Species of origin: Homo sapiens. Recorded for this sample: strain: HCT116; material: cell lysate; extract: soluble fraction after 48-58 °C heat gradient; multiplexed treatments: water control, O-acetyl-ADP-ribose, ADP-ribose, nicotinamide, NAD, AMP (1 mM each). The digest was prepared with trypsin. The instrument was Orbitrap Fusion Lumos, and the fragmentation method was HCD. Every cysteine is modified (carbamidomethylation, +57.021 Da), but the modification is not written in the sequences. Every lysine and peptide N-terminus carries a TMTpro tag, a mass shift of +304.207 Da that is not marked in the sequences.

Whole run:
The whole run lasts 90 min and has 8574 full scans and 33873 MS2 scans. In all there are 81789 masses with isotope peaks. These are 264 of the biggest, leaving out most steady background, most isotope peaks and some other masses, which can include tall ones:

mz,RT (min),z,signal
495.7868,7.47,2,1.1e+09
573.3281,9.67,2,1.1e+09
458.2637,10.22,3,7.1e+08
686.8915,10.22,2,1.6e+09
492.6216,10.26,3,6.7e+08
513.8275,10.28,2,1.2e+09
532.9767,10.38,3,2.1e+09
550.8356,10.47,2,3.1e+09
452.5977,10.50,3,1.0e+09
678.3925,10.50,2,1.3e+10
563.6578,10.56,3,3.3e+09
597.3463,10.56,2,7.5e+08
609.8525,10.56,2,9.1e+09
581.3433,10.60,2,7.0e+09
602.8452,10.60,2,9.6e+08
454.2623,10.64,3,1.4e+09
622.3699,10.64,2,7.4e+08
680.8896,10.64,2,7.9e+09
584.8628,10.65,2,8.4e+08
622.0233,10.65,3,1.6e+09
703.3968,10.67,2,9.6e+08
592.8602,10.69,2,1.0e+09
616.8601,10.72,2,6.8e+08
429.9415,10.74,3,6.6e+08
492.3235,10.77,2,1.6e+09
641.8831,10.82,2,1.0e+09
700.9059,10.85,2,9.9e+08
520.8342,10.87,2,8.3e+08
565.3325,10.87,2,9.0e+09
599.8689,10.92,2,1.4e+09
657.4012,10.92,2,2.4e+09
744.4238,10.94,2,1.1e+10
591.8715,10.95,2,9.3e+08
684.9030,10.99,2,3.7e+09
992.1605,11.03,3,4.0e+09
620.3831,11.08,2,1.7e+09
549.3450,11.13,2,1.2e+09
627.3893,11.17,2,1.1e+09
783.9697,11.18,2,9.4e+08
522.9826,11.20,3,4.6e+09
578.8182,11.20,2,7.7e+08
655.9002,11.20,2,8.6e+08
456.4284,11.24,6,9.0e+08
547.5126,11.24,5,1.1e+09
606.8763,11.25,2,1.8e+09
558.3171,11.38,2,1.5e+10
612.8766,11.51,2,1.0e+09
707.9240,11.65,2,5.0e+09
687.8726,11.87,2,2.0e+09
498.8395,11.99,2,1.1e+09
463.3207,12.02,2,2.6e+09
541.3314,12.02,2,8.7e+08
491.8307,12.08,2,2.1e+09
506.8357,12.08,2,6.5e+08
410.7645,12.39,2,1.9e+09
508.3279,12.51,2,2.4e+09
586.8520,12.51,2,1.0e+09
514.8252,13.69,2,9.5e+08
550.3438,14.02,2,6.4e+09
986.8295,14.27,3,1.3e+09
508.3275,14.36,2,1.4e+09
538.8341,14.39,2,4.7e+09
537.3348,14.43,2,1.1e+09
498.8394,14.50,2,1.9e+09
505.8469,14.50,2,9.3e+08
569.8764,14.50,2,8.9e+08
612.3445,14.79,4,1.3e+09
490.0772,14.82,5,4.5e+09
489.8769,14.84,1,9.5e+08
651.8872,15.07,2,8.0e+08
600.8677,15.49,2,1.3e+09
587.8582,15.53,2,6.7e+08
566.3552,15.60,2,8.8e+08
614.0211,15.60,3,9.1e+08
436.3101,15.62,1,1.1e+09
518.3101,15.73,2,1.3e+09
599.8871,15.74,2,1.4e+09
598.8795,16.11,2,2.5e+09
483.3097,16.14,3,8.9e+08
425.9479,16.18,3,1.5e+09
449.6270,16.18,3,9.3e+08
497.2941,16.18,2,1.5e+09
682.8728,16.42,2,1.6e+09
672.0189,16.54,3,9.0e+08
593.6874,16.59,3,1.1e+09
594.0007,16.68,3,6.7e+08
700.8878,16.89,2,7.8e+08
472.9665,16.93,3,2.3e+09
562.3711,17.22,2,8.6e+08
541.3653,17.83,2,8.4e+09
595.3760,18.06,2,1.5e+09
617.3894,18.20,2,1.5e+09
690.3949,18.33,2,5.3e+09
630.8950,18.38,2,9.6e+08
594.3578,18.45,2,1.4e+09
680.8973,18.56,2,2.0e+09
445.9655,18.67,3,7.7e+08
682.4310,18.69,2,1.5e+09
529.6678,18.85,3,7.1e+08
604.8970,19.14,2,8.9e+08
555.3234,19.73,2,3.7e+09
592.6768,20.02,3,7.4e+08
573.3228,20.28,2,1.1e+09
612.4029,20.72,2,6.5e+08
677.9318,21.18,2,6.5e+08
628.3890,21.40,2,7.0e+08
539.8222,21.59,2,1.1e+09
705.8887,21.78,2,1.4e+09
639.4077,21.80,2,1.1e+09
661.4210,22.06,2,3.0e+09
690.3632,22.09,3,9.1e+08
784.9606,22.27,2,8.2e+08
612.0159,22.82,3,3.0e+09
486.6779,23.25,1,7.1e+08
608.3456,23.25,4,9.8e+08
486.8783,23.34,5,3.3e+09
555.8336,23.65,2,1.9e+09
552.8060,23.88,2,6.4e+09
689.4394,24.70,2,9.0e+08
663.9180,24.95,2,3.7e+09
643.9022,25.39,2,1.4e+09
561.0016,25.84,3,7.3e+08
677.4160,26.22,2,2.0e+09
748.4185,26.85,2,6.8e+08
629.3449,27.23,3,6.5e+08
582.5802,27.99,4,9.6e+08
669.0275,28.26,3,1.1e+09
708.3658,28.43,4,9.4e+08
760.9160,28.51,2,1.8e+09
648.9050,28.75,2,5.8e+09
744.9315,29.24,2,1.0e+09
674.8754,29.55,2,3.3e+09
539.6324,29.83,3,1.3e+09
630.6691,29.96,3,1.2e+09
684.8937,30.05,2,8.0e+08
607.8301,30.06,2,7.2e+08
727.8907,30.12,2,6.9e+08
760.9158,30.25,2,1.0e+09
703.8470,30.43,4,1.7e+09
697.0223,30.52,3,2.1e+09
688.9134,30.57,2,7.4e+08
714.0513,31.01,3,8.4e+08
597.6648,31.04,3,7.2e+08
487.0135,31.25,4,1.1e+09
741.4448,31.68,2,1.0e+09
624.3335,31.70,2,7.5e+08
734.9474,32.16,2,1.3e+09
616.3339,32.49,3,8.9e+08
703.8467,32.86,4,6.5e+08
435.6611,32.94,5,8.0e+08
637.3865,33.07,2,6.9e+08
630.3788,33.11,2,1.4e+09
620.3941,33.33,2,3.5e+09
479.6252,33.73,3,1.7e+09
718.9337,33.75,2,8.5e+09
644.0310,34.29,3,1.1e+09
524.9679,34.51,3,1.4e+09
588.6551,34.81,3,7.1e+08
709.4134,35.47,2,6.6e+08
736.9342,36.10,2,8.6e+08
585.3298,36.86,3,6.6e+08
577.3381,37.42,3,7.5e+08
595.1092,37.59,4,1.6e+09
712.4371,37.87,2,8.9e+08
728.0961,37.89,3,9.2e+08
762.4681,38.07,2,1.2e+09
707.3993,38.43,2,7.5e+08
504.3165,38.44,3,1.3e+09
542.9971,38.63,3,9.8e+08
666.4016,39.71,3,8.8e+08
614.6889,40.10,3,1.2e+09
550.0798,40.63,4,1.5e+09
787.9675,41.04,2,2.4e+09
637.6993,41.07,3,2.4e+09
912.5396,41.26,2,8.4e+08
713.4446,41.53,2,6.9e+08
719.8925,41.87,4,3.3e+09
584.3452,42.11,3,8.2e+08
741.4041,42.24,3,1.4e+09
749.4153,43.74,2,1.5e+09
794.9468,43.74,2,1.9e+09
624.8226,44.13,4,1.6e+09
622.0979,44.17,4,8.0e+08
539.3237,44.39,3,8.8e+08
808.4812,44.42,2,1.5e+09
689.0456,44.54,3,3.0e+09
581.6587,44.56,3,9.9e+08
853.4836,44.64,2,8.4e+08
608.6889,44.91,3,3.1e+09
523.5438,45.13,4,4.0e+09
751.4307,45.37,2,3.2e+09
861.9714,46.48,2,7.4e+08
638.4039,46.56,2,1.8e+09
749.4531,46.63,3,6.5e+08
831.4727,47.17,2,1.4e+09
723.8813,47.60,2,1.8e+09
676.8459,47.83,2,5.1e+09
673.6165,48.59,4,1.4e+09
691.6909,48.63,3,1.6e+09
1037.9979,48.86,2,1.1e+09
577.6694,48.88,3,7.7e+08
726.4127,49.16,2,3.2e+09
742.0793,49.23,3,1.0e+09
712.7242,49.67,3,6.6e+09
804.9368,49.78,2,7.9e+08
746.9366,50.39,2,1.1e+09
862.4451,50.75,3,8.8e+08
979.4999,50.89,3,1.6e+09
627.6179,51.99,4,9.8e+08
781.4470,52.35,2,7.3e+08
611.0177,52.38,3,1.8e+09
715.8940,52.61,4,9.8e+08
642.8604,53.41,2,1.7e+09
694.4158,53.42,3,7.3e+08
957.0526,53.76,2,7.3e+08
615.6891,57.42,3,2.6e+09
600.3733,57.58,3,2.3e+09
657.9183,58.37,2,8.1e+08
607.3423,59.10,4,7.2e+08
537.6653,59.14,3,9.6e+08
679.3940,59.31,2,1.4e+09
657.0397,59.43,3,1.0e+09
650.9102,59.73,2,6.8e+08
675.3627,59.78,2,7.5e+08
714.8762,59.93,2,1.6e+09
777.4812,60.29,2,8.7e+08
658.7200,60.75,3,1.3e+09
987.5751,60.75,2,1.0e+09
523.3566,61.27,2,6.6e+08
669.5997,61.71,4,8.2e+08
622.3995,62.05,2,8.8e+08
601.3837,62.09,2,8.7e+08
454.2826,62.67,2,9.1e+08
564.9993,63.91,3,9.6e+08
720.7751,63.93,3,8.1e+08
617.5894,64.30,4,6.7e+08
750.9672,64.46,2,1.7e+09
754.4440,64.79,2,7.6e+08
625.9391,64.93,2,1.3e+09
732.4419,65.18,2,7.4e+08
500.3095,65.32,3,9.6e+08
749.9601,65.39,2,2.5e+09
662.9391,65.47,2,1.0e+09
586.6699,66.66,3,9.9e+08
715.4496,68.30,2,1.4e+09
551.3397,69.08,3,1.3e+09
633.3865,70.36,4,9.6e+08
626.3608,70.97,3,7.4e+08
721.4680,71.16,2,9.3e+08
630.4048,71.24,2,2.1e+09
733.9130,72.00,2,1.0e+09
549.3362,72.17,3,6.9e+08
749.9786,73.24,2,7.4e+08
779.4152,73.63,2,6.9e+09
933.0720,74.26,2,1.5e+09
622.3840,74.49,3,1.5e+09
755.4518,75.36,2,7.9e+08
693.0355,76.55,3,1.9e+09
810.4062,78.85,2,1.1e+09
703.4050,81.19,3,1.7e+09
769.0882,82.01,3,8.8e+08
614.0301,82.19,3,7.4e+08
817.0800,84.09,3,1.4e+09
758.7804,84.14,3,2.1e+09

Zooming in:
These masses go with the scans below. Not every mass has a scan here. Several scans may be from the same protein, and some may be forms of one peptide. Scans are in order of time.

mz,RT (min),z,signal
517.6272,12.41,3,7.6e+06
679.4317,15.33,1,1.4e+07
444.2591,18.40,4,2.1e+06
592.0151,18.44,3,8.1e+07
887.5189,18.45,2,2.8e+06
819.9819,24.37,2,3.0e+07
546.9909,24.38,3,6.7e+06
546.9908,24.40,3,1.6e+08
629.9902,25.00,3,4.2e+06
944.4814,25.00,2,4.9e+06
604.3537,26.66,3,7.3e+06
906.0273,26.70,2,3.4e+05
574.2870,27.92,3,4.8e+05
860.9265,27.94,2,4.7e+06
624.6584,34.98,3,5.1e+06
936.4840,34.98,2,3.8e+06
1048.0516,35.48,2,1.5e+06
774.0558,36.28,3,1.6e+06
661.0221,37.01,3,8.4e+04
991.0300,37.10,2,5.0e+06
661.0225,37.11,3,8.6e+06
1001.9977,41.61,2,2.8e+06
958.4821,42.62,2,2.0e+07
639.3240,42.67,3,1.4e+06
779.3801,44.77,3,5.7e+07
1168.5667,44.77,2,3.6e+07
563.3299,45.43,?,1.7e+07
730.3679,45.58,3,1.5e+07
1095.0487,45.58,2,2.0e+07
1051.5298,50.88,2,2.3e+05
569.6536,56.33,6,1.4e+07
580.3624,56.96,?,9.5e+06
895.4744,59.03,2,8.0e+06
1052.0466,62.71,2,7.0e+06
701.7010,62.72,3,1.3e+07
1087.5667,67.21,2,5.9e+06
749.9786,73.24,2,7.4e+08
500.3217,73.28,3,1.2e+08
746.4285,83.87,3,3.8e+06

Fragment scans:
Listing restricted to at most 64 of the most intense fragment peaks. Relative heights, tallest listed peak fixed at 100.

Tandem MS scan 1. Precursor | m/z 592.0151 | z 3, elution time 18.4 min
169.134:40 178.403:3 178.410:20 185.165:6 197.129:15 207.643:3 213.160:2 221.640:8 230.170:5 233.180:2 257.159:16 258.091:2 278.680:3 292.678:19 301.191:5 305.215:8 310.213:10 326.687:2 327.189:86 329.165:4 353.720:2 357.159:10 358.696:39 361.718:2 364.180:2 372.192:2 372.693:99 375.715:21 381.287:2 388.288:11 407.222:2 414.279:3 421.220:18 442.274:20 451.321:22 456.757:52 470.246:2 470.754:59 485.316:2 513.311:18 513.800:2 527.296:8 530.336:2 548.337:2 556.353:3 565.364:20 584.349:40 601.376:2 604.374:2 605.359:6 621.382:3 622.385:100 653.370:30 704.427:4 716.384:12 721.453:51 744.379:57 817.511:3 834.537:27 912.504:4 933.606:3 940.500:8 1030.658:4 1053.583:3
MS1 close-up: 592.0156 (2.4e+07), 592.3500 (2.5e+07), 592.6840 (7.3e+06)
Fragment annotation:
y1 +K 451.321
y2 +N 565.364
y3 +G 622.385
y4 +V 721.453
y5 +L 834.537
y6 +V 933.606
y7 +P 1030.658
b1 +H 442.274
b1²⁺ 221.640
b2 +A 513.311
b2²⁺ 257.159
b3 +A 584.349
b3²⁺ 292.678
b4 +C 744.379
b4²⁺ 372.693
b5²⁺ +P 421.220
b6 +V 940.500
b6²⁺ 470.754
b7 +L 1053.583
b7²⁺ 527.296
y2-NH3 548.337
y3-H2O 604.374
y3-NH3 605.359
y4-NH3 704.427
y5-NH3 817.511
a1 414.279
a2 485.316
a3 556.353
a4 716.384
a6 912.504
int PV-CO 169.134
int VL-CO 185.165
int PV 197.129
int VL 213.160
int CP 258.091
int PVL 310.213
int CPV 357.159
int CPVL 470.246
intact tag 305.215
Plausible peptides:
1. HAACPVLVGNK 99%

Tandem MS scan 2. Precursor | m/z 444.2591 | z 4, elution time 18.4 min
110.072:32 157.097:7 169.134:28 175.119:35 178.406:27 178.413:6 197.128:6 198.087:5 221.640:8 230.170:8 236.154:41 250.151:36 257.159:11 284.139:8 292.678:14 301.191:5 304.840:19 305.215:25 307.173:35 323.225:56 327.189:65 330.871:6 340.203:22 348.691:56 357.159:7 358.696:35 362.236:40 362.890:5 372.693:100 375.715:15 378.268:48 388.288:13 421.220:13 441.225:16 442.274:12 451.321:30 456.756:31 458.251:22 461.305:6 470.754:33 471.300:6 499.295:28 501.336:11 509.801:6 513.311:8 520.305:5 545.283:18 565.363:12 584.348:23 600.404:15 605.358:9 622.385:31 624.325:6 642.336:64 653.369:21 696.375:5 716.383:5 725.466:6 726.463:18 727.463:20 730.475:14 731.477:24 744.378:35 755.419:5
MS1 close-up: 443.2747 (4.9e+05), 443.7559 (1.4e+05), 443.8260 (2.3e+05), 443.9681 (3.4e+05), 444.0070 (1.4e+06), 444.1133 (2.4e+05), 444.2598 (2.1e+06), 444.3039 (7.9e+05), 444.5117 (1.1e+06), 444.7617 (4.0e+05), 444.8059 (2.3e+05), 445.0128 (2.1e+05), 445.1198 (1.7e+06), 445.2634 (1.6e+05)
The same neutral mass as scan 1, in a different charge state and at about the same time. Recurring here: that scan's b3²⁺, b4, b4²⁺, b5²⁺, b6²⁺, y1, y2 and y3.
Fragment annotation:
y1 +K 451.321
y2 +N 565.363
y3 +G 622.385
b1 +H 442.274
b1²⁺ 221.640
b2 +A 513.311
b2²⁺ 257.159
b3 +A 584.348
b3²⁺ 292.678
b4 +C 744.378
b4²⁺ 372.693
b5²⁺ +P 421.220
b6²⁺ +V 470.754
y3-NH3 605.358
a4 716.383
int CPV 357.159
imm. H 110.072
intact tag 305.215
Plausible peptides:
1. HAACPVLVGNK 90%

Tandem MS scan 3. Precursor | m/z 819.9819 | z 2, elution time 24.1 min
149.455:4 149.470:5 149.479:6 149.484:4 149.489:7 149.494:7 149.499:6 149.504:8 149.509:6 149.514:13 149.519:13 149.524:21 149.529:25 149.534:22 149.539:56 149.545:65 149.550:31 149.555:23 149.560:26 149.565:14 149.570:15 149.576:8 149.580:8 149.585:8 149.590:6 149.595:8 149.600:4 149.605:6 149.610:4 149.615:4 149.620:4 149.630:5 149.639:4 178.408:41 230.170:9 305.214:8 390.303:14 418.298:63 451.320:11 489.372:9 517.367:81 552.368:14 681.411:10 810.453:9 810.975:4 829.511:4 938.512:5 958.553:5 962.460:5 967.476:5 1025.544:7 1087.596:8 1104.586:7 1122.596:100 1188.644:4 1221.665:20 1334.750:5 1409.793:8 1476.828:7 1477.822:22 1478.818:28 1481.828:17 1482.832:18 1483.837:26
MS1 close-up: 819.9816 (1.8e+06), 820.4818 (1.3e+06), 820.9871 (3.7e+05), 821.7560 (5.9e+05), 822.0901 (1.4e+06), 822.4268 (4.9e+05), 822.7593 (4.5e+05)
Fragment annotation:
y1 +K 451.320
y2 +T 552.368
y3 +E 681.411
y4 +E 810.453
y5 +Q 938.512
y6 +S 1025.544
y7 +P 1122.596
y8 +V 1221.665
b1 +L 418.298
b2 +V 517.367
b5 +PSQ 829.511
b6 +E 958.553
b7 +E 1087.596
b8 +T 1188.644
y7-H2O 1104.586
a1 390.303
a2 489.372
prec-H2O²⁺ 810.975
intact tag 305.214
Plausible peptides:
1. LVPSQEETK 99%

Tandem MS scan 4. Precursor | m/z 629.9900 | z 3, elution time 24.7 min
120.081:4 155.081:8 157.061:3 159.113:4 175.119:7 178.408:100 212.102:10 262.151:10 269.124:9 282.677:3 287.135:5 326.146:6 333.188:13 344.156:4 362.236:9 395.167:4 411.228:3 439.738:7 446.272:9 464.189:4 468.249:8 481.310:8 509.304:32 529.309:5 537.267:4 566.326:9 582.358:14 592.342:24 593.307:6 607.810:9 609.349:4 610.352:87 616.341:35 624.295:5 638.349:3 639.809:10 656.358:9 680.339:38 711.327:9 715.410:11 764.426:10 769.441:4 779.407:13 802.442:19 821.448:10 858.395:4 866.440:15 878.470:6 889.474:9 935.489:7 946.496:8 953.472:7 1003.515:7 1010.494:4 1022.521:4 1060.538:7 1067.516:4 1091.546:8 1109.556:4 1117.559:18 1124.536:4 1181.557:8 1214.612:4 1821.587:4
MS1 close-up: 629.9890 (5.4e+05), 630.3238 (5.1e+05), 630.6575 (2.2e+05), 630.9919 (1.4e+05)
Fragment annotation:
y1 +R 175.119
y2 +S 262.151
y3 +A 333.188
y4 +I 446.272
y5 +M[Oxidation] 593.307
y6 +S 680.339
y7 +V 779.407
y8 +S 866.440
y9 +S 953.472
y10 +G 1010.494
y11 +G 1067.516
y12 +G 1124.536
y13 +G 1181.557
y14²⁺ +P 639.809
b1 +G 362.236
b2 +F 509.304
b3 +T 610.352
b5 +PG 764.426
b6 +G 821.448
b7 +G 878.470
b8 +G 935.489
b9 +S 1022.521
b10 +S 1109.556
y5-CH4SO 529.309
y6-CH4SO 616.341
y7-CH4SO 715.410
y8-CH4SO 802.442
y9-CH4SO 889.474
y10-CH4SO 946.496
y11-CH4SO 1003.515
y12-CH4SO 1060.538
y13-CH4SO 1117.559
y14-CH4SO 1214.612
y14-CH4SO²⁺ 607.810
b3-H2O 592.342
b10-H2O 1091.546
a2 481.310
a3 582.358
int PG 155.081
int PGG 212.102
int PGGG 269.124
int PGGGG 326.146
imm. F 120.081
Plausible peptides:
1. GFTPGGGGSSVSM[Oxidation]IASR 99%

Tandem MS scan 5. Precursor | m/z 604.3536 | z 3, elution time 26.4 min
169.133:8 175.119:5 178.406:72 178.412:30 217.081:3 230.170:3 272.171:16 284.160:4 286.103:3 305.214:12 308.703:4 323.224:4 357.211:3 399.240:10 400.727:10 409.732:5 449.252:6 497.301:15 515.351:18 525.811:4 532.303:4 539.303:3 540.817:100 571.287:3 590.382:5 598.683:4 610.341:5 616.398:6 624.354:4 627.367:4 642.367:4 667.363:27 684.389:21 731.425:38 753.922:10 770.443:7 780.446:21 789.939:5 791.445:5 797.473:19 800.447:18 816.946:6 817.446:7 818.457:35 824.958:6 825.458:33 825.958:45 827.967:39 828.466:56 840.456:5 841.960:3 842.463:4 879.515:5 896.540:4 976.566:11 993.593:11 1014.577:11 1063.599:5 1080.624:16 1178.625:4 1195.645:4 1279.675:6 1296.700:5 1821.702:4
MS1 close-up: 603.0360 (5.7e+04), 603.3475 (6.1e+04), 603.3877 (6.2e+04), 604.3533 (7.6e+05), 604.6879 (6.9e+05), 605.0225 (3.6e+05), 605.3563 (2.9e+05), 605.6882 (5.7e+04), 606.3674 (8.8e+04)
Fragment annotation:
y1 +R 175.119
y2 +P 272.171
y5 +AQR 627.367
y6 +G 684.389
y7 +L 797.473
y7²⁺ 399.240
y8 +V 896.540
y9 +P 993.593
y9²⁺ 497.301
y10 +S 1080.624
y10²⁺ 540.817
y11 +D 1195.645
y12 +T 1296.700
b2 +PI 515.351
b3 +T 616.398
b4 +D 731.425
b5 +S 818.457
b7 +PV 1014.577
b12²⁺ 770.443
y4-NH3 539.303
y5-NH3 610.341
y6-NH3 667.363
y7-NH3 780.446
y8-NH3 879.515
y9-NH3 976.566
y10-NH3 1063.599
y10-NH3²⁺ 532.303
y11-NH3 1178.625
y12-NH3 1279.675
b5-H2O 800.447
prec-NH3³⁺ 598.683
int TD 217.081
int SPV 284.160
intact tag 305.214
Plausible peptides:
1. PITDSPVLGAQRPR 99%

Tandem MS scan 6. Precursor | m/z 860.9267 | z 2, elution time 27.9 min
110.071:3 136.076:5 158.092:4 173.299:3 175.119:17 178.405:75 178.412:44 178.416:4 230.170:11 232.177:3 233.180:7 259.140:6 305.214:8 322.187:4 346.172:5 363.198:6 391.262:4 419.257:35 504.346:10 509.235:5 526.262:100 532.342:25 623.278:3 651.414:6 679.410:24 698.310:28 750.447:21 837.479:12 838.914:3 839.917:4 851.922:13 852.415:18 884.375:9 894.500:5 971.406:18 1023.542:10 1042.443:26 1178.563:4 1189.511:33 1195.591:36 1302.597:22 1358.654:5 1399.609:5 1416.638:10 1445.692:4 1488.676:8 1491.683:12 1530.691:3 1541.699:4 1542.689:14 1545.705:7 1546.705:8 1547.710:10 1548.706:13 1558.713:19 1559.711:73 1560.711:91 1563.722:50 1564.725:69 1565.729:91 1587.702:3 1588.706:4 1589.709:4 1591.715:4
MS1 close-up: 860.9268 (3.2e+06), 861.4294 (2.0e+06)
Fragment annotation:
y1 +R 175.119
y3 +ST 363.198
y4 +Y 526.262
y6 +GD 698.310
y8 +GE 884.375
y9 +S 971.406
y10 +A 1042.443
y11 +F 1189.511
y12 +L 1302.597
b1 +N 419.257
b2 +L 532.342
b3 +F 679.410
b4 +A 750.447
b5 +S 837.479
b6 +G 894.500
b7 +E 1023.542
b9 +GD 1195.591
b10 +Y 1358.654
b11 +S 1445.692
y1-NH3 158.092
y2-NH3 259.140
y3-NH3 346.172
y4-NH3 509.235
y5-H2O 623.278
b9-NH3 1178.563
a1 391.262
a2 504.346
a3 651.414
prec-H2O²⁺ 851.922
prec-NH3²⁺ 852.415
imm. Y 136.076
intact tag 305.214
Plausible peptides:
1. NLFASGEGDYSTR 99%

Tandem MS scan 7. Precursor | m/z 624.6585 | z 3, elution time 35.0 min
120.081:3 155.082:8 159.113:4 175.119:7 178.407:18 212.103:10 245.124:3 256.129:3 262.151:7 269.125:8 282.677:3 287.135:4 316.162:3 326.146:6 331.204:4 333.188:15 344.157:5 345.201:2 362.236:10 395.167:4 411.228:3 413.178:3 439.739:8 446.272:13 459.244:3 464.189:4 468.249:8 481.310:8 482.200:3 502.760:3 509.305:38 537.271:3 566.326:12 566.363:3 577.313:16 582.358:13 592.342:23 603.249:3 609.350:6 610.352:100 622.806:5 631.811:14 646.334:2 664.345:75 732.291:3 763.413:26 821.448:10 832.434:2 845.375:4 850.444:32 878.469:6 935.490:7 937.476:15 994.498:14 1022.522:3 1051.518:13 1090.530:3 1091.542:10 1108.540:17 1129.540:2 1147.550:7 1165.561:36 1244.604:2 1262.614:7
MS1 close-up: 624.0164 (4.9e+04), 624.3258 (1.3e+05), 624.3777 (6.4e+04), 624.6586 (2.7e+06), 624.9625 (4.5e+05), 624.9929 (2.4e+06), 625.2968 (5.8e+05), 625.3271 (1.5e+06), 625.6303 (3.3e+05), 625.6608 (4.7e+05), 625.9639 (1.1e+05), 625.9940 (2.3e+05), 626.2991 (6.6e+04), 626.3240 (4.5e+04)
Relative to scan 4, this peptide measures about 15.99 Da lighter. Shared peaks include that scan's b6, b7, b8, b9, y1, y2, y3 and y4. Moved by the same mass: scan 4's y5 to 577.313, y6 to 664.345, y7 to 763.413, y8 to 850.444, y9 to 937.476.
Fragment annotation:
y1 +R 175.119
y2 +S 262.151
y3 +A 333.188
y4 +I 446.272
y5 +M 577.313
y6 +S 664.345
y7 +V 763.413
y8 +S 850.444
y9 +S 937.476
y10 +G 994.498
y11 +G 1051.518
y12 +G 1108.540
y13 +G 1165.561
y14 +P 1262.614
y14²⁺ 631.811
b1 +G 362.236
b2 +F 509.305
b3 +T 610.352
b6 +PGG 821.448
b7 +G 878.469
b8 +G 935.490
b9 +S 1022.522
y2-NH3 245.124
y3-NH3 316.162
y6-H2O 646.334
y8-H2O 832.434
y12-H2O 1090.530
y13-H2O 1147.550
y14-H2O 1244.604
y14-H2O²⁺ 622.806
b3-H2O 592.342
b10-H2O 1091.542
a2 481.310
a3 582.358
int PG 155.082
int PGG 212.103
int TPG 256.129
int PGGG 269.125
int PGGGG 326.146
int PGGGGS 413.178
imm. F 120.081
Plausible peptides:
1. GFTPGGGGSSVSMIASR 99%

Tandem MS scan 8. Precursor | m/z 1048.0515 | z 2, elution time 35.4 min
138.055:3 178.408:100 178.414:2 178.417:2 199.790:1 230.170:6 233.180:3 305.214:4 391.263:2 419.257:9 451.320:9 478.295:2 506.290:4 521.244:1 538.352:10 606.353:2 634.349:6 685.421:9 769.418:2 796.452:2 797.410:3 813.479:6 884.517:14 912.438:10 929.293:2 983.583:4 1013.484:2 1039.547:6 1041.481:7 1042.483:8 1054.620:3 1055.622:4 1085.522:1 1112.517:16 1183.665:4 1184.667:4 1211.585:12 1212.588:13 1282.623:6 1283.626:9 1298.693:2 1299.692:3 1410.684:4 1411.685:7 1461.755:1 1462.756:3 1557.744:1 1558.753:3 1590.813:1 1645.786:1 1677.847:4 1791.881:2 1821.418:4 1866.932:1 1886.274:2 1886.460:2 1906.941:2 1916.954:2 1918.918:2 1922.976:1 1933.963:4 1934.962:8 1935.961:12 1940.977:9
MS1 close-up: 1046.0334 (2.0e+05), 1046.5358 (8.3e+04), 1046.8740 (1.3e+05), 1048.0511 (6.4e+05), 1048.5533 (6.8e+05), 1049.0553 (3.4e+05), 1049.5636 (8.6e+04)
Fragment annotation:
y1 +K 451.320
y2 +S 538.352
y3 +F 685.421
y4 +Q 813.479
y5 +A 884.517
y6 +V 983.583
y7 +A 1054.620
y8 +E 1183.665
y9 +D 1298.693
y10 +Y 1461.755
b1 +N 419.257
b2 +S 506.290
b3 +Q 634.349
b4 +Y 797.410
b5 +D 912.438
b6 +E 1041.481
b7 +A 1112.517
b8 +V 1211.585
b9 +A 1282.623
b10 +Q 1410.684
b11 +F 1557.744
y4-NH3 796.452
a1 391.263
a2 478.295
a3 606.353
a4 769.418
a6 1013.484
prec-NH3²⁺ 1039.547
intact tag 305.214
b6 isotope 1042.483
y7 isotope 1055.622
y8 isotope 1184.667
b8 isotope 1212.588
b9 isotope 1283.626
y9 isotope 1299.692
b10 isotope 1411.685
Plausible peptides:
1. NSQYDEAVAQFSK 99%

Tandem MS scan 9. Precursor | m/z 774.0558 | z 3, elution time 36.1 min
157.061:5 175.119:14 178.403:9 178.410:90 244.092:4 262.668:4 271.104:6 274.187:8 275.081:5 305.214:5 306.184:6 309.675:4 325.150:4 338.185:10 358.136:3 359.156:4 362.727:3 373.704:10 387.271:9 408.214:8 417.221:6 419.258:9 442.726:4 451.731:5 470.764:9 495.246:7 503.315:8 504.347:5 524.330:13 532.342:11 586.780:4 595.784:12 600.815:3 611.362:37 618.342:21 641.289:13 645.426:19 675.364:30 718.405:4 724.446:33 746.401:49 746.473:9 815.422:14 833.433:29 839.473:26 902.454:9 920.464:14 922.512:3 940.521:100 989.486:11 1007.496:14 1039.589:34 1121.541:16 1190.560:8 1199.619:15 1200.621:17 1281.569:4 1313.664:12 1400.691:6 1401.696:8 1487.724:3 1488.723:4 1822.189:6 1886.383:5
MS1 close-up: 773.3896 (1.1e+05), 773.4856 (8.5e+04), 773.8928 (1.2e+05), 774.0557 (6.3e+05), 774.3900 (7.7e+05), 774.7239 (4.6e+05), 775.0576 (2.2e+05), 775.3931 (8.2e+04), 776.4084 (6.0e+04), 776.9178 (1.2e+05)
Fragment annotation:
y1 +R 175.119
y2 +V 274.187
y3 +L 387.271
y4 +H 524.330
y4²⁺ 262.668
y5 +S 611.362
y5²⁺ 306.184
y6 +I 724.446
y6²⁺ 362.727
y7 +D 839.473
y8 +T 940.521
y8²⁺ 470.764
y9 +V 1039.589
y10 +C 1199.619
y11 +N 1313.664
y12 +S 1400.691
y13 +S 1487.724
b2 +PT 503.315
b3 +D 618.342
b4 +G 675.364
b5 +A 746.401
b6 +S 833.433
b7 +S 920.464
b8 +S 1007.496
b9 +N 1121.541
b10 +C 1281.569
y8-H2O 922.512
b6-H2O 815.422
b7-H2O 902.454
b8-H2O 989.486
a5 718.405
int DGA 244.092
int NC 275.081
int ISH 338.185
intact tag 305.214
y10 isotope 1200.621
y12 isotope 1401.696
y13 isotope 1488.723
Plausible peptides:
1. PTDGASSSNCVTDISHLVR 99%

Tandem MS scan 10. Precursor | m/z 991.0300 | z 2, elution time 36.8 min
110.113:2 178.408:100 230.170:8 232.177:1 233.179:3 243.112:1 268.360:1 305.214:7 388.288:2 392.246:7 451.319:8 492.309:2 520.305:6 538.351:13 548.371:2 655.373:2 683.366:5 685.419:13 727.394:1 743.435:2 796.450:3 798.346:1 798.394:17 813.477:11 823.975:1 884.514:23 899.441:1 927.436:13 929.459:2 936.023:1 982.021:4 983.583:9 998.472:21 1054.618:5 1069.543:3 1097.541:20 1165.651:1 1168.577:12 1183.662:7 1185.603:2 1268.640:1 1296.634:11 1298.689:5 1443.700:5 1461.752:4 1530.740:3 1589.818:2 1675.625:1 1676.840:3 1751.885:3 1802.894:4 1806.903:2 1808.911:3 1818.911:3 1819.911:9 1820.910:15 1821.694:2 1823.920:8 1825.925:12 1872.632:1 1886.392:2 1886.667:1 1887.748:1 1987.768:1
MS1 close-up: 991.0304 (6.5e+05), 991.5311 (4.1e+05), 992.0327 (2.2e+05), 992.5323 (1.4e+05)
Against scan 8, the neutral mass is about 114.04 Da lighter. Recurring here: that scan's y3, y4, y5, y6, y7, y8, y9 and y10. Shifted by that mass: that scan's b2 to 392.246 (b1 here), b3 to 520.305 (b2 here), b4 to 683.366 (b3 here), b5 to 798.394 (b4 here), b6 to 927.436 (b5 here).
Fragment annotation:
y1 +K 451.319
y2 +S 538.351
y3 +F 685.419
y4 +Q 813.477
y5 +A 884.514
y6 +V 983.583
y7 +A 1054.618
y8 +E 1183.662
y9 +D 1298.689
y10 +Y 1461.752
y11 +Q 1589.818
b1 +S 392.246
b2 +Q 520.305
b3 +Y 683.366
b4 +D 798.394
b5 +E 927.436
b6 +A 998.472
b7 +V 1097.541
b8 +A 1168.577
b9 +Q 1296.634
b10 +F 1443.700
b11 +S 1530.740
y4-NH3 796.450
y8-H2O 1165.651
a2 492.309
a3 655.373
a5 899.441
a7 1069.543
a9 1268.640
prec-H2O²⁺ 982.021
intact tag 305.214
Plausible peptides:
1. SQYDEAVAQFSK 99%

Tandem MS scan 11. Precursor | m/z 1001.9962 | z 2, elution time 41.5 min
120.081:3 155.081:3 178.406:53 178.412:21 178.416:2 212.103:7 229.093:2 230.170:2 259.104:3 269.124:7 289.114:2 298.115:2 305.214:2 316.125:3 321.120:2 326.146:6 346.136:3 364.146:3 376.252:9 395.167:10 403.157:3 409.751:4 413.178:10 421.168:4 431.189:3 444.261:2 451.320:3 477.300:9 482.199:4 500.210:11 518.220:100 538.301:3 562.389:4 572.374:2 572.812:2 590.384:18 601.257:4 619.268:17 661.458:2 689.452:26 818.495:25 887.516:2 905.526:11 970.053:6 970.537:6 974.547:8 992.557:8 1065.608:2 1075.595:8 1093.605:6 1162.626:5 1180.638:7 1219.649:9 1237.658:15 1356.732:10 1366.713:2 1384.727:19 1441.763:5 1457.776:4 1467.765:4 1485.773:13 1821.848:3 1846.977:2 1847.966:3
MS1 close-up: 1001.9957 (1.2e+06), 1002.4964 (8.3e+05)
Fragment annotation:
y5 364.146
y6 +G 421.168
y7 +P 518.220
y8 +T 619.268
b1 +A 376.252
b2 +T 477.300
b3 +L 590.384
b4 +V 689.452
b5 +E 818.495
b6 +S 905.526
b7 +S 992.557
b8 +T 1093.605
b9 +S 1180.638
b10 +G 1237.658
b11 +F 1384.727
b12 +T 1485.773
y4-H2O 289.114
y5-H2O 346.136
y6-H2O 403.157
y7-H2O 500.210
y8-H2O 601.257
b3-H2O 572.374
b6-H2O 887.516
b7-H2O 974.547
b8-H2O 1075.595
b9-H2O 1162.626
b10-H2O 1219.649
b11-H2O 1366.713
b12-H2O 1467.765
a3 562.389
a4 661.458
a8 1065.608
a11 1356.732
a12 1457.776
int PG 155.081
int PGG 212.103
int GGGG 229.093
int GGGS 259.104
int PGGG 269.124
int PGGGG 326.146
int PGGGGS 413.178
imm. F 120.081
intact tag 305.214
Plausible peptides:
1. ATLVESSTSGFTPGGGGSS 99%

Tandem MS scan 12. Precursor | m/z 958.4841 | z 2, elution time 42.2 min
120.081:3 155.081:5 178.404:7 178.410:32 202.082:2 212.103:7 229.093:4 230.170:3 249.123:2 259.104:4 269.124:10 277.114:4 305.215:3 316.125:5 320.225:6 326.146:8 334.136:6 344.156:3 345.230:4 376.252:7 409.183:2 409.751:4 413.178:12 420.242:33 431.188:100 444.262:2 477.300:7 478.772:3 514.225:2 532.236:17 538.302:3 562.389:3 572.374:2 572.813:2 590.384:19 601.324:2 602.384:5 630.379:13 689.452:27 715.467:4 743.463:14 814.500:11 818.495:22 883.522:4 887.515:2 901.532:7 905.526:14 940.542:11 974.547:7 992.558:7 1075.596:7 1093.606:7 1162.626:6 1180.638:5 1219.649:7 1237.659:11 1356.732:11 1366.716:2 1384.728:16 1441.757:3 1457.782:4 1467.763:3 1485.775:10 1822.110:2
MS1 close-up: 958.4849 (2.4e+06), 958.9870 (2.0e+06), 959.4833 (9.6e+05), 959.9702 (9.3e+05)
Relative to scan 11, the neutral mass is about 87.02 Da lighter. The peaks in common include that scan's b5, b6, b7, b8, b9, b10, b11 and b12. Shifted by that mass: scan 11's y5 to 277.114 (y4 here), y6 to 334.136 (y5 here), y7 to 431.188 (y6 here), y8 to 532.236 (y7 here).
Fragment annotation:
y4 277.114
y5 +G 334.136
y6 +P 431.188
y7 +T 532.236
b1 +A 376.252
b2 +T 477.300
b3 +L 590.384
b4 +V 689.452
b5 +E 818.495
b6 +S 905.526
b7 +S 992.558
b8 +T 1093.606
b9 +S 1180.638
b10 +G 1237.659
b11 +F 1384.728
b12 +T 1485.775
y3-H2O 202.082
y4-H2O 259.104
y5-H2O 316.125
y6-H2O 413.178
y7-H2O 514.225
b3-H2O 572.374
b6-H2O 887.515
b7-H2O 974.547
b8-H2O 1075.596
b9-H2O 1162.626
b10-H2O 1219.649
b11-H2O 1366.716
b12-H2O 1467.763
a3 562.389
a11 1356.732
a12 1457.782
int PG 155.081
int PGG 212.103
int GGGG 229.093
int FT 249.123
int PGGG 269.124
int PGGGG 326.146
imm. F 120.081
intact tag 305.215
Plausible peptides:
1. ATLVESSTSGFTPGGGGS 99%

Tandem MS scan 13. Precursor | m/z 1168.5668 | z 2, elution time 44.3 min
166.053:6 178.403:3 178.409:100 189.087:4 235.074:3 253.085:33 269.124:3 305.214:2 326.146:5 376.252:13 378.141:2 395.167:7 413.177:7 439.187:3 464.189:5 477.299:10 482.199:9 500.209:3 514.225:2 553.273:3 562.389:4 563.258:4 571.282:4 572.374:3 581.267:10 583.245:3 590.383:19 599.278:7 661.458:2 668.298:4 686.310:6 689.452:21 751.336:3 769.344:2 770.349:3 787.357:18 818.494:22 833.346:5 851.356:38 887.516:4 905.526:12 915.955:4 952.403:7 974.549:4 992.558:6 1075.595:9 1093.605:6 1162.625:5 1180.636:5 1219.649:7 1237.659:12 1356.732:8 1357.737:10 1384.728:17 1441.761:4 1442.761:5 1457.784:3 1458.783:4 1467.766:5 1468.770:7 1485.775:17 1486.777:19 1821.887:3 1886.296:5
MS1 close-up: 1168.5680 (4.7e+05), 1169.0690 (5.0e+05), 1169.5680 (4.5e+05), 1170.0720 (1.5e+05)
Against scan 11, this peptide measures about 333.14 Da heavier. Recurring here: scan 11's b5, b6, b7, b8, b9, b10, b11 and b12. Moved by the same mass: that scan's y7 to 851.356 (y10 here), y8 to 952.403 (y11 here).
Fragment annotation:
y1 +M[Oxidation] 166.053
y2 +S 253.085
y4 +SV 439.187
y6 +GS 583.245
y10 851.356
y11 +T 952.403
b1 +A 376.252
b2 +T 477.299
b3 +L 590.383
b4 +V 689.452
b5 +E 818.494
b6 +S 905.526
b7 +S 992.558
b8 +T 1093.605
b9 +S 1180.636
b10 +G 1237.659
b11 +F 1384.728
b12 +T 1485.775
y2-CH4SO 189.087
y2-H2O 235.074
y10-CH4SO 787.357
y10-H2O 833.346
b3-H2O 572.374
b6-H2O 887.516
b7-H2O 974.549
b8-H2O 1075.595
b9-H2O 1162.625
b10-H2O 1219.649
b12-H2O 1467.766
a3 562.389
a4 661.458
a11 1356.732
a12 1457.784
int PGGG 269.124
int PGGGG 326.146
int PGGGGS 413.177
intact tag 305.214
a11 isotope 1357.737
a12 isotope 1458.783
b12-H2O isotope 1468.770
b12 isotope 1486.777
Plausible peptides:
1. ATLVESSTSGFTPGGGGSSVSM[Oxidation] 99%

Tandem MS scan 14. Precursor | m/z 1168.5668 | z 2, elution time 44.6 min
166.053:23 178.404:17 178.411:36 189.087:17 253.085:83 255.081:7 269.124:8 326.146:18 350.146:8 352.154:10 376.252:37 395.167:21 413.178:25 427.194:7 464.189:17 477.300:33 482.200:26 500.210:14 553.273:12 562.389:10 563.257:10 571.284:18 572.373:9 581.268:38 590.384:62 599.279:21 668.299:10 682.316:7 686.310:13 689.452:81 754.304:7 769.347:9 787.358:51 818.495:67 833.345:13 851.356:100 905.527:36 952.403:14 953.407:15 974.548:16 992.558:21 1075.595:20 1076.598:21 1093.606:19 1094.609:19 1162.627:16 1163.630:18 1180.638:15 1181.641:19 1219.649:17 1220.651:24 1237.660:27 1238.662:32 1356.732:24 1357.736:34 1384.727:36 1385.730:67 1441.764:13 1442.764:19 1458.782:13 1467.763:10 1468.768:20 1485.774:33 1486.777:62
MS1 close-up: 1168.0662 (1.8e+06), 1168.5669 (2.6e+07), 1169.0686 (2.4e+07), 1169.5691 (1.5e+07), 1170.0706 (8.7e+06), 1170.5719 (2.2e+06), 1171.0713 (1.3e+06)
The same precursor as scan 13 and at about the same time. The peaks in common include that scan's b9, b10, b11, b12, y1, y2, y10 and y11.
Fragment annotation:
y1 +M[Oxidation] 166.053
y2 +S 253.085
y3 +V 352.154
y9 754.304
y10 +P 851.356
y11 +T 952.403
b1 +A 376.252
b2 +T 477.300
b3 +L 590.384
b4 +V 689.452
b5 +E 818.495
b6 +S 905.527
b7 +S 992.558
b8 +T 1093.606
b9 +S 1180.638
b10 +G 1237.660
b11 +F 1384.727
b12 +T 1485.774
y2-CH4SO 189.087
y10-CH4SO 787.358
y10-H2O 833.345
b3-H2O 572.373
b7-H2O 974.548
b8-H2O 1075.595
b9-H2O 1162.627
b10-H2O 1219.649
b12-H2O 1467.763
a3 562.389
a11 1356.732
int PGGG 269.124
int PGGGG 326.146
int PGGGGS 413.178
y11 isotope 953.407
b8-H2O isotope 1076.598
b8 isotope 1094.609
b9-H2O isotope 1163.630
b9 isotope 1181.641
b10-H2O isotope 1220.651
b10 isotope 1238.662
a11 isotope 1357.736
Plausible peptides:
1. ATLVESSTSGFTPGGGGSSVSM[Oxidation] 99%

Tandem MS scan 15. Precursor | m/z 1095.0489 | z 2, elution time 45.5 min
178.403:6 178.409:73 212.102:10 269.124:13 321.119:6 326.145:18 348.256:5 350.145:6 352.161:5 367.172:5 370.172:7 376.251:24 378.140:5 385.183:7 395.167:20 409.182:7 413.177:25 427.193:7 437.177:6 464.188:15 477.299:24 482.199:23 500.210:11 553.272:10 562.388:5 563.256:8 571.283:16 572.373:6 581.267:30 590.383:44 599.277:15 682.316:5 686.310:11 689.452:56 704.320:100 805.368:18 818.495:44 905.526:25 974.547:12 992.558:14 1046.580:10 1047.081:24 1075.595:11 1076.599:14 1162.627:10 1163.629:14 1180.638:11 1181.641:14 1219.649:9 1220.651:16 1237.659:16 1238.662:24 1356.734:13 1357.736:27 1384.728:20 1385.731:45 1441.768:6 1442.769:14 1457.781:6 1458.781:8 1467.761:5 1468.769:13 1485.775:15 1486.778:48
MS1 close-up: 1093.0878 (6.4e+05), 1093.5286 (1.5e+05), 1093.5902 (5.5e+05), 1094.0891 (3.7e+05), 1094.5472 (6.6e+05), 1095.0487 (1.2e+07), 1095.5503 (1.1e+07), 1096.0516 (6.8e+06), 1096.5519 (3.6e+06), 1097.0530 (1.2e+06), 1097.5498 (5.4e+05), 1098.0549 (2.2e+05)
Against scan 11, the neutral mass is about 186.11 Da heavier. Shared peaks include scan 11's b4, b5, b6, b7, b9, b10, b11 and b12. Shifted by that mass: scan 11's y7 to 704.320 (y9 here), y8 to 805.368 (y10 here).
Fragment annotation:
y9 704.320
y10 +T 805.368
b1 +A 376.251
b2 +T 477.299
b3 +L 590.383
b4 +V 689.452
b5 +E 818.495
b6 +S 905.526
b7 +S 992.558
b9 +TS 1180.638
b10 +G 1237.659
b11 +F 1384.728
b12 +T 1485.775
y9-H2O 686.310
b3-H2O 572.373
b7-H2O 974.547
b8-H2O 1075.595
b9-H2O 1162.627
b10-H2O 1219.649
b12-H2O 1467.761
a1 348.256
a3 562.388
a11 1356.734
a12 1457.781
int PGG 212.102
int PGGG 269.124
int PGGGG 326.145
int PGGGGS 413.177
b8-H2O isotope 1076.599
b9-H2O isotope 1163.629
b9 isotope 1181.641
a12 isotope 1458.781
Plausible peptides:
1. ATLVESSTSGFTPGGGGSSVS 99%

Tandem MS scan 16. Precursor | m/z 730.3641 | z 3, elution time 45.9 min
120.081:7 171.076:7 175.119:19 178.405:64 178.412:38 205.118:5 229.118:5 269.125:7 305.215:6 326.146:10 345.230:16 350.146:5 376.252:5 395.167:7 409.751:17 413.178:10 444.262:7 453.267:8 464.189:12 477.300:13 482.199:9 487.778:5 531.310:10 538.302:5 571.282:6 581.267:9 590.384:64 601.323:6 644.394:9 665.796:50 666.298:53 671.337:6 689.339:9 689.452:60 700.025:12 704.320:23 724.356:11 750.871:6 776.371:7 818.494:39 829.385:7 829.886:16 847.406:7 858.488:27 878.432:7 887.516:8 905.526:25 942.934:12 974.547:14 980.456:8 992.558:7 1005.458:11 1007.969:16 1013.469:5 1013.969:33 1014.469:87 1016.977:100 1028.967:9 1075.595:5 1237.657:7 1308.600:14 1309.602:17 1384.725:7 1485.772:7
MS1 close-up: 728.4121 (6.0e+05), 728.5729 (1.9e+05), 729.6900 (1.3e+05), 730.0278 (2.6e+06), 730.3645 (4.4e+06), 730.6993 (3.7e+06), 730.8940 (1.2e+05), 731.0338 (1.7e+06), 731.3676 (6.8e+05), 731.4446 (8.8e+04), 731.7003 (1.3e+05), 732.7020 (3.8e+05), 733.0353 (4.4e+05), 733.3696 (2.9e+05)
The same neutral mass as scan 15, in a different charge state and at about the same time. The peaks in common include scan 15's b4, b5, b6, b7, b10, b11, b12 and y9.
Fragment annotation:
y2 +VS 205.118
y9 704.320
b1 +A 376.252
b2 +T 477.300
b3 +L 590.384
b4 +V 689.452
b5 +E 818.494
b6 +S 905.526
b7 +S 992.558
b10 +TSG 1237.657
b11 +F 1384.725
b12 +T 1485.772
b6-H2O 887.516
b7-H2O 974.547
b8-H2O 1075.595
int PGGG 269.125
int PGGGG 326.146
int PGGGGS 413.178
imm. F 120.081
intact tag 305.215
Plausible peptides:
1. ATLVESSTSGFTPGGGGSSVS 90%

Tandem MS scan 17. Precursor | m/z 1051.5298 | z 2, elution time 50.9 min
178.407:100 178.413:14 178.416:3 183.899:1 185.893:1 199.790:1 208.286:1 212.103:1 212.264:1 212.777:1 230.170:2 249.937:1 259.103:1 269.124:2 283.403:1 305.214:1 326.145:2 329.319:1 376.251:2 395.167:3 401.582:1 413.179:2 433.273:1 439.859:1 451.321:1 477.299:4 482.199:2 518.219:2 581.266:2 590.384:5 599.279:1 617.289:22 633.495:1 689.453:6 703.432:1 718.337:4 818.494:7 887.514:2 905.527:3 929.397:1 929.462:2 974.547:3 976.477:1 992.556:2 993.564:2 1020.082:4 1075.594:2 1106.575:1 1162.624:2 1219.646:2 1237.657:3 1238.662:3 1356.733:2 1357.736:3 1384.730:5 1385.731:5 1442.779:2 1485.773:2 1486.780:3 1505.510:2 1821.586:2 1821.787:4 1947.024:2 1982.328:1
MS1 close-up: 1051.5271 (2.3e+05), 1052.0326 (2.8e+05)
Against scan 16, this peptide measures about 87.03 Da lighter. Recurring here: scan 16's b3, b4, b5, b6, b7, b10, b11 and b12. Shifted by that mass: that scan's y9 to 617.289 (y8 here).
Fragment annotation:
y8 617.289
y9 +T 718.337
b1 +A 376.251
b2 +T 477.299
b3 +L 590.384
b4 +V 689.453
b5 +E 818.494
b6 +S 905.527
b7 +S 992.556
b10 +TSG 1237.657
b11 +F 1384.730
b12 +T 1485.773
y8-H2O 599.279
b6-H2O 887.514
b7-H2O 974.547
b8-H2O 1075.594
b9-H2O 1162.624
b10-H2O 1219.646
a11 1356.733
int PGG 212.103
int GGGS 259.103
int PGGG 269.124
int PGGGG 326.145
int PGGGGS 413.179
intact tag 305.214
b7 isotope 993.564
b10 isotope 1238.662
a11 isotope 1357.736
b11 isotope 1385.731
Plausible peptides:
1. ATLVESSTSGFTPGGGGSSV 99%

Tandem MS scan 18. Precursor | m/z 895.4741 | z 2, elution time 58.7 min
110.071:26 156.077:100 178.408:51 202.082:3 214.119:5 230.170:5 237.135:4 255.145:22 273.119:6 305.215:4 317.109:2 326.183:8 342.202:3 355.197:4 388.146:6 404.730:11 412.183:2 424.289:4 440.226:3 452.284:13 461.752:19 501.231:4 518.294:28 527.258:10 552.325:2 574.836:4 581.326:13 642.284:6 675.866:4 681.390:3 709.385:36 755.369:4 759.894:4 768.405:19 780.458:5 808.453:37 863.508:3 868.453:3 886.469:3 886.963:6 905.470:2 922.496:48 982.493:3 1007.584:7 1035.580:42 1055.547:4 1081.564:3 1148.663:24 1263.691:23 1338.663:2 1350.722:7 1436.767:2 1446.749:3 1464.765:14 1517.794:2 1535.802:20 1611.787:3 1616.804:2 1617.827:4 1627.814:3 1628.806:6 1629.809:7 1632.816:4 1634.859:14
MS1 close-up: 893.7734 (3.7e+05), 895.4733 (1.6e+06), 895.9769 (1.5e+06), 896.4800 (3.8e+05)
Fragment annotation:
y1 +H 156.077
y2 +V 255.145
y3 +A 326.183
y4 +N 440.226
y5 +S 527.258
y6 +D 642.284
y7 +L 755.369
y8 +L 868.453
y9 +N 982.493
y10 +V 1081.564
y12 +EQ 1338.663
b1 +F 452.284
b2 +E 581.326
b3 +Q 709.385
b4 +V 808.453
b5 +N 922.496
b6 +L 1035.580
b7 +L 1148.663
b8 +D 1263.691
b9 +S 1350.722
b10 +N 1464.765
b11 +A 1535.802
b12 +V 1634.859
y2-H2O 237.135
b5-NH3 905.470
b10-H2O 1446.749
b11-H2O 1517.794
a1 424.289
a3 681.390
a4 780.458
a6 1007.584
a10 1436.767
prec-H2O²⁺ 886.469
prec-NH3²⁺ 886.963
int SN 202.082
int VN 214.119
int SNA 273.119
int DSN 317.109
int LLD 342.202
int DSNA 388.146
imm. H 110.071
intact tag 305.215
Plausible peptides:
1. FEQVNLLDSNAVH 99%

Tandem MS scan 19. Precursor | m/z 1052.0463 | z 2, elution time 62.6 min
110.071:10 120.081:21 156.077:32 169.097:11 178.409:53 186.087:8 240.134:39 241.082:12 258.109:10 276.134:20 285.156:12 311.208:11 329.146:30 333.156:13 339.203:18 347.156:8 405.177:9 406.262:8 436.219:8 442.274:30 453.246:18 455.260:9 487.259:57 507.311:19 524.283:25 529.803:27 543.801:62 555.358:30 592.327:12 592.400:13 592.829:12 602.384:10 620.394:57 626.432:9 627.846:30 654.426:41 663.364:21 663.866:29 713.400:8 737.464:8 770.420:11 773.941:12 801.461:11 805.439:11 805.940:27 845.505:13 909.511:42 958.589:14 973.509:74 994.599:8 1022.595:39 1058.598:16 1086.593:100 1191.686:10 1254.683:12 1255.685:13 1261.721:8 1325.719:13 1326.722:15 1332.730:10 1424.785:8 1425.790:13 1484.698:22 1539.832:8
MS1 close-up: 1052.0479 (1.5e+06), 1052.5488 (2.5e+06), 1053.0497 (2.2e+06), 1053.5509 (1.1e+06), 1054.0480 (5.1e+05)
Fragment annotation:
y3 +QEA 347.156
b1 +H 442.274
b2 +L 555.358
b3 +V 654.426
b4 +M[Oxidation] 801.461
b6 +GD 973.509
b7 +I 1086.593
b8²⁺ +P 592.327
b9 +A 1254.683
b9²⁺ 627.846
b10 +A 1325.719
b10²⁺ 663.364
b11 +V 1424.785
b13²⁺ +NA 805.439
y3-H2O 329.146
b4-CH4SO 737.464
b6-CH4SO 909.511
b7-CH4SO 1022.595
b10-CH4SO 1261.721
a3 626.432
a7 1058.598
int PAA 240.134
int AVN 285.156
int NAF 333.156
int PAAV 339.203
int FQE 405.177
int PAAVN 453.246
int PAAVNA 524.283
imm. H 110.071
imm. F 120.081
b8²⁺ isotope 592.829
b10²⁺ isotope 663.866
b9 isotope 1255.685
b10 isotope 1326.722
Plausible peptides:
1. HLVM[Oxidation]GDIPAAVNAFQEA 99%

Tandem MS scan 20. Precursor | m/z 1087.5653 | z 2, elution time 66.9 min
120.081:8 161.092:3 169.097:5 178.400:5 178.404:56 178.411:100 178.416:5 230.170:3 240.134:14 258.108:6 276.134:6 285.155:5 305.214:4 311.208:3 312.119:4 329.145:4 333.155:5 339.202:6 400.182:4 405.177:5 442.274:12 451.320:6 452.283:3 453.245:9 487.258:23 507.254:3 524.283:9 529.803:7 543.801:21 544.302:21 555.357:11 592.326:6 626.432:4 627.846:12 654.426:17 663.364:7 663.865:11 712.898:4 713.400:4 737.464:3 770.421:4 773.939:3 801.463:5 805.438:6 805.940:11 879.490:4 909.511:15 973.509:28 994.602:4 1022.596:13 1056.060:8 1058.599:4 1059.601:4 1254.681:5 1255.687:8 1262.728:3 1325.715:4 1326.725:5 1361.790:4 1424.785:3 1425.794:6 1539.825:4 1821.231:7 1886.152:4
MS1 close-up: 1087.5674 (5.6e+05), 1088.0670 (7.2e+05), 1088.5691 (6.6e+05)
Against scan 19, the neutral mass is about 71.04 Da heavier. The peaks in common include scan 19's b4, b6, b9, b9²⁺, b10, b10²⁺, b11 and b13²⁺.
Fragment annotation:
y2 +AA 161.092
b1 +H 442.274
b2 +L 555.357
b3 +V 654.426
b4 +M[Oxidation] 801.463
b6 +GD 973.509
b9 +IPA 1254.681
b9²⁺ 627.846
b10 +A 1325.715
b10²⁺ 663.364
b11 +V 1424.785
b11²⁺ 712.898
b13²⁺ +NA 805.438
y4-H2O 400.182
b4-CH4SO 737.464
b6-CH4SO 909.511
b7-CH4SO 1022.596
a3 626.432
int PAA 240.134
int AVN 285.155
int QEA 329.145
int NAF 333.155
int PAAV 339.202
int FQE 405.177
int PAAVN 453.245
int PAAVNA 524.283
imm. F 120.081
intact tag 305.214
b11²⁺ isotope 713.400
b13²⁺ isotope 805.940
b9 isotope 1255.687
b10 isotope 1326.725
Plausible peptides:
1. HLVM[Oxidation]GDIPAAVNAFQEAA 99%

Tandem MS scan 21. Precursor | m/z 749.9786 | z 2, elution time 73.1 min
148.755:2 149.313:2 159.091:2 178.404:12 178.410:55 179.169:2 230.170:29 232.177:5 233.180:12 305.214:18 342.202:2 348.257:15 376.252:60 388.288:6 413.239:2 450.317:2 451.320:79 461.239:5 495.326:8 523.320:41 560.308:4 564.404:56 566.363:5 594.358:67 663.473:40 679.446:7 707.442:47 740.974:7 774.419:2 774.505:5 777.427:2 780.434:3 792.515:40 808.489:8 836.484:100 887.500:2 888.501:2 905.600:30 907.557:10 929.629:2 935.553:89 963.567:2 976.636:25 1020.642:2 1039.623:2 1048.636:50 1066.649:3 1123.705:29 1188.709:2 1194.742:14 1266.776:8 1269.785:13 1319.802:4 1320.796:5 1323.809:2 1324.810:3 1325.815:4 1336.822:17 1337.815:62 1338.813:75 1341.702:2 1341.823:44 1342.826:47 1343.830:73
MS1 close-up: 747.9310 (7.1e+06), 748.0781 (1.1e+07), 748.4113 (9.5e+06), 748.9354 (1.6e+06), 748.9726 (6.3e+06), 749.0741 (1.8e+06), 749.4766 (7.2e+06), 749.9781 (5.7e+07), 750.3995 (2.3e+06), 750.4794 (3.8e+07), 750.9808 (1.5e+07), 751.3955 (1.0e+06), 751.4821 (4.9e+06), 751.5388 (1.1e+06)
Fragment annotation:
y1 +K 451.320
y2 +I 564.404
y3 +V 663.473
y4 +E 792.515
y5 +L 905.600
y6 +A 976.636
y7 +F 1123.705
b1 +A 376.252
b2 +F 523.320
b3 +A 594.358
b4 +L 707.442
b5 +E 836.484
b6 +V 935.553
b7 +I 1048.636
y4-H2O 774.505
a1 348.257
a2 495.326
a3 566.363
a4 679.446
a5 808.489
a6 907.557
a7 1020.642
prec-H2O²⁺ 740.974
int LEV 342.202
int ALEV 413.239
int FALE 461.239
intact tag 305.214
Plausible peptides:
1. AFALEVIK 99%

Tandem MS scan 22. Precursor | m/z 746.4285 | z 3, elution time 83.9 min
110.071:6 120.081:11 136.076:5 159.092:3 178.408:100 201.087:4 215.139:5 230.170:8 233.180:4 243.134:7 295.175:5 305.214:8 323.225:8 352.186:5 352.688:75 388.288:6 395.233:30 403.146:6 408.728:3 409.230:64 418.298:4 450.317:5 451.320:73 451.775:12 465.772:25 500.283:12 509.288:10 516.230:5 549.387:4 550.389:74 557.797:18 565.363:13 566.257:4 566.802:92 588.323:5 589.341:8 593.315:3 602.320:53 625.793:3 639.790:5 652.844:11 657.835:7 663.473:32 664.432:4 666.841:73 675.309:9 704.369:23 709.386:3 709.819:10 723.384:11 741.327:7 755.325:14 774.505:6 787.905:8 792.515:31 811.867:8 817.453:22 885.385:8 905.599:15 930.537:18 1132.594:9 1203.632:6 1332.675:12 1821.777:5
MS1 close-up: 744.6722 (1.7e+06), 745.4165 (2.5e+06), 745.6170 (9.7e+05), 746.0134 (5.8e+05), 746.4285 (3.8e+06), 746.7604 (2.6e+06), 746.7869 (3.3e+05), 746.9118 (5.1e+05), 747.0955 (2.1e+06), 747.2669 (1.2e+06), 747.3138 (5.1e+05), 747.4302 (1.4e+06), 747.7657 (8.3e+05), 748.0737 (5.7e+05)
Fragment annotation:
y1 +K 451.320
y2 +V 550.389
y3 +I 663.473
y4 +E 792.515
y5 +I 905.599
b2 +FH 589.341
b2²⁺ 295.175
b3 +D 704.369
b3²⁺ 352.688
b4 +I 817.453
b4²⁺ 409.230
b5 +I 930.537
b5²⁺ 465.772
b6²⁺ +S 509.288
b7 +D 1132.594
b7²⁺ 566.802
b8 +A 1203.632
b8²⁺ 602.320
b9 +E 1332.675
b9²⁺ 666.841
b10²⁺ +I 723.384
b11²⁺ +E 787.905
y4-H2O 774.505
b6-H2O²⁺ 500.283
b7-H2O²⁺ 557.797
b8-H2O²⁺ 593.315
b9-H2O²⁺ 657.835
int AE 201.087
int EI-CO 215.139
int EI 243.134
int SDAE 403.146
imm. H 110.071
imm. F 120.081
intact tag 305.214
Plausible peptides:
1. FHDIISDAEIEIVK 99%

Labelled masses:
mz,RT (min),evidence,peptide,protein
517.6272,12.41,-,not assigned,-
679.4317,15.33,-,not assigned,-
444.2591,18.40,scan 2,HAACPVLVGNK,P4HA1
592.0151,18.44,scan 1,HAACPVLVGNK,P4HA1
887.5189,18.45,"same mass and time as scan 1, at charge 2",HAACPVLVGNK,P4HA1
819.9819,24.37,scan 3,LVPSQEETK,NASP
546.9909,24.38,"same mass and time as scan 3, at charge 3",LVPSQEETK,NASP
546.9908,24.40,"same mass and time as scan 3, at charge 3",LVPSQEETK,NASP
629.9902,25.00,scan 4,GFTPGGGGSSVSM[Oxidation]IASR,NASP
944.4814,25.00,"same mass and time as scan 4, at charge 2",GFTPGGGGSSVSM[Oxidation]IASR,NASP
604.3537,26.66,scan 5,PITDSPVLGAQRPR,MAT2B
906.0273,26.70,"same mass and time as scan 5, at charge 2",PITDSPVLGAQRPR,MAT2B
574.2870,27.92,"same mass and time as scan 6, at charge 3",NLFASGEGDYSTR,P4HA1
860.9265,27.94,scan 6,NLFASGEGDYSTR,P4HA1
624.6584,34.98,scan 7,GFTPGGGGSSVSMIASR,NASP
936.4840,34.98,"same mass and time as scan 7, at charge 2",GFTPGGGGSSVSMIASR,NASP
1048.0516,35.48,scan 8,NSQYDEAVAQFSK,NASP
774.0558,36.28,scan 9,PTDGASSSNCVTDISHLVR,NASP
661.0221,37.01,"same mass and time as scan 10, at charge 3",SQYDEAVAQFSK,NASP
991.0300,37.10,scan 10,SQYDEAVAQFSK,NASP
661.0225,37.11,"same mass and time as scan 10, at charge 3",SQYDEAVAQFSK,NASP
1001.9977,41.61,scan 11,ATLVESSTSGFTPGGGGSS,NASP
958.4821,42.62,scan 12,ATLVESSTSGFTPGGGGS,NASP
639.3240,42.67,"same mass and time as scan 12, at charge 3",ATLVESSTSGFTPGGGGS,NASP
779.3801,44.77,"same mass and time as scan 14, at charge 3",ATLVESSTSGFTPGGGGSSVSM[Oxidation],NASP
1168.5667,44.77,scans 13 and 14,ATLVESSTSGFTPGGGGSSVSM[Oxidation],NASP
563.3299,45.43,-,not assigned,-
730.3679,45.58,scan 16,ATLVESSTSGFTPGGGGSSVS,NASP
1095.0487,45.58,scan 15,ATLVESSTSGFTPGGGGSSVS,NASP
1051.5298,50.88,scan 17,ATLVESSTSGFTPGGGGSSV,NASP
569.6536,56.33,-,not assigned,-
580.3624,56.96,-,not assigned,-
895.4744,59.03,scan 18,FEQVNLLDSNAVH,MAT2B
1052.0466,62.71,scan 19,HLVM[Oxidation]GDIPAAVNAFQEA,NASP
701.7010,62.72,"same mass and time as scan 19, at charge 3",HLVM[Oxidation]GDIPAAVNAFQEA,NASP
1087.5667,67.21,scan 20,HLVM[Oxidation]GDIPAAVNAFQEAA,NASP
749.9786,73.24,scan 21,AFALEVIK,PPA2
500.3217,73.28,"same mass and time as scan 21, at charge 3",AFALEVIK,PPA2
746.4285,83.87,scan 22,FHDIISDAEIEIVK,P4HA1

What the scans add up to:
- Scans 1, 2, 6 and 22: 3 peptides of Prolyl 4-hydroxylase subunit alpha-1 (P4HA1, P13674). These scans cover residues 340-353 and 487-510 of its 534 residues.
- Scans 3, 4, 7, 8, 9, 10, 11, 12, 13, 14, 15, 16, 17, 19 and 20: 12 peptides of Nuclear autoantigenic sperm protein (NASP, P49321). These scans cover residues 53-70, 418-426, 597-609, 672-697 and 699-717 of its 788 residues.
- Scans 5 and 18: 2 peptides of Methionine adenosyltransferase 2 subunit beta (MAT2B, Q9NZL9). These scans cover residues 67-79 and 278-291 of its 334 residues.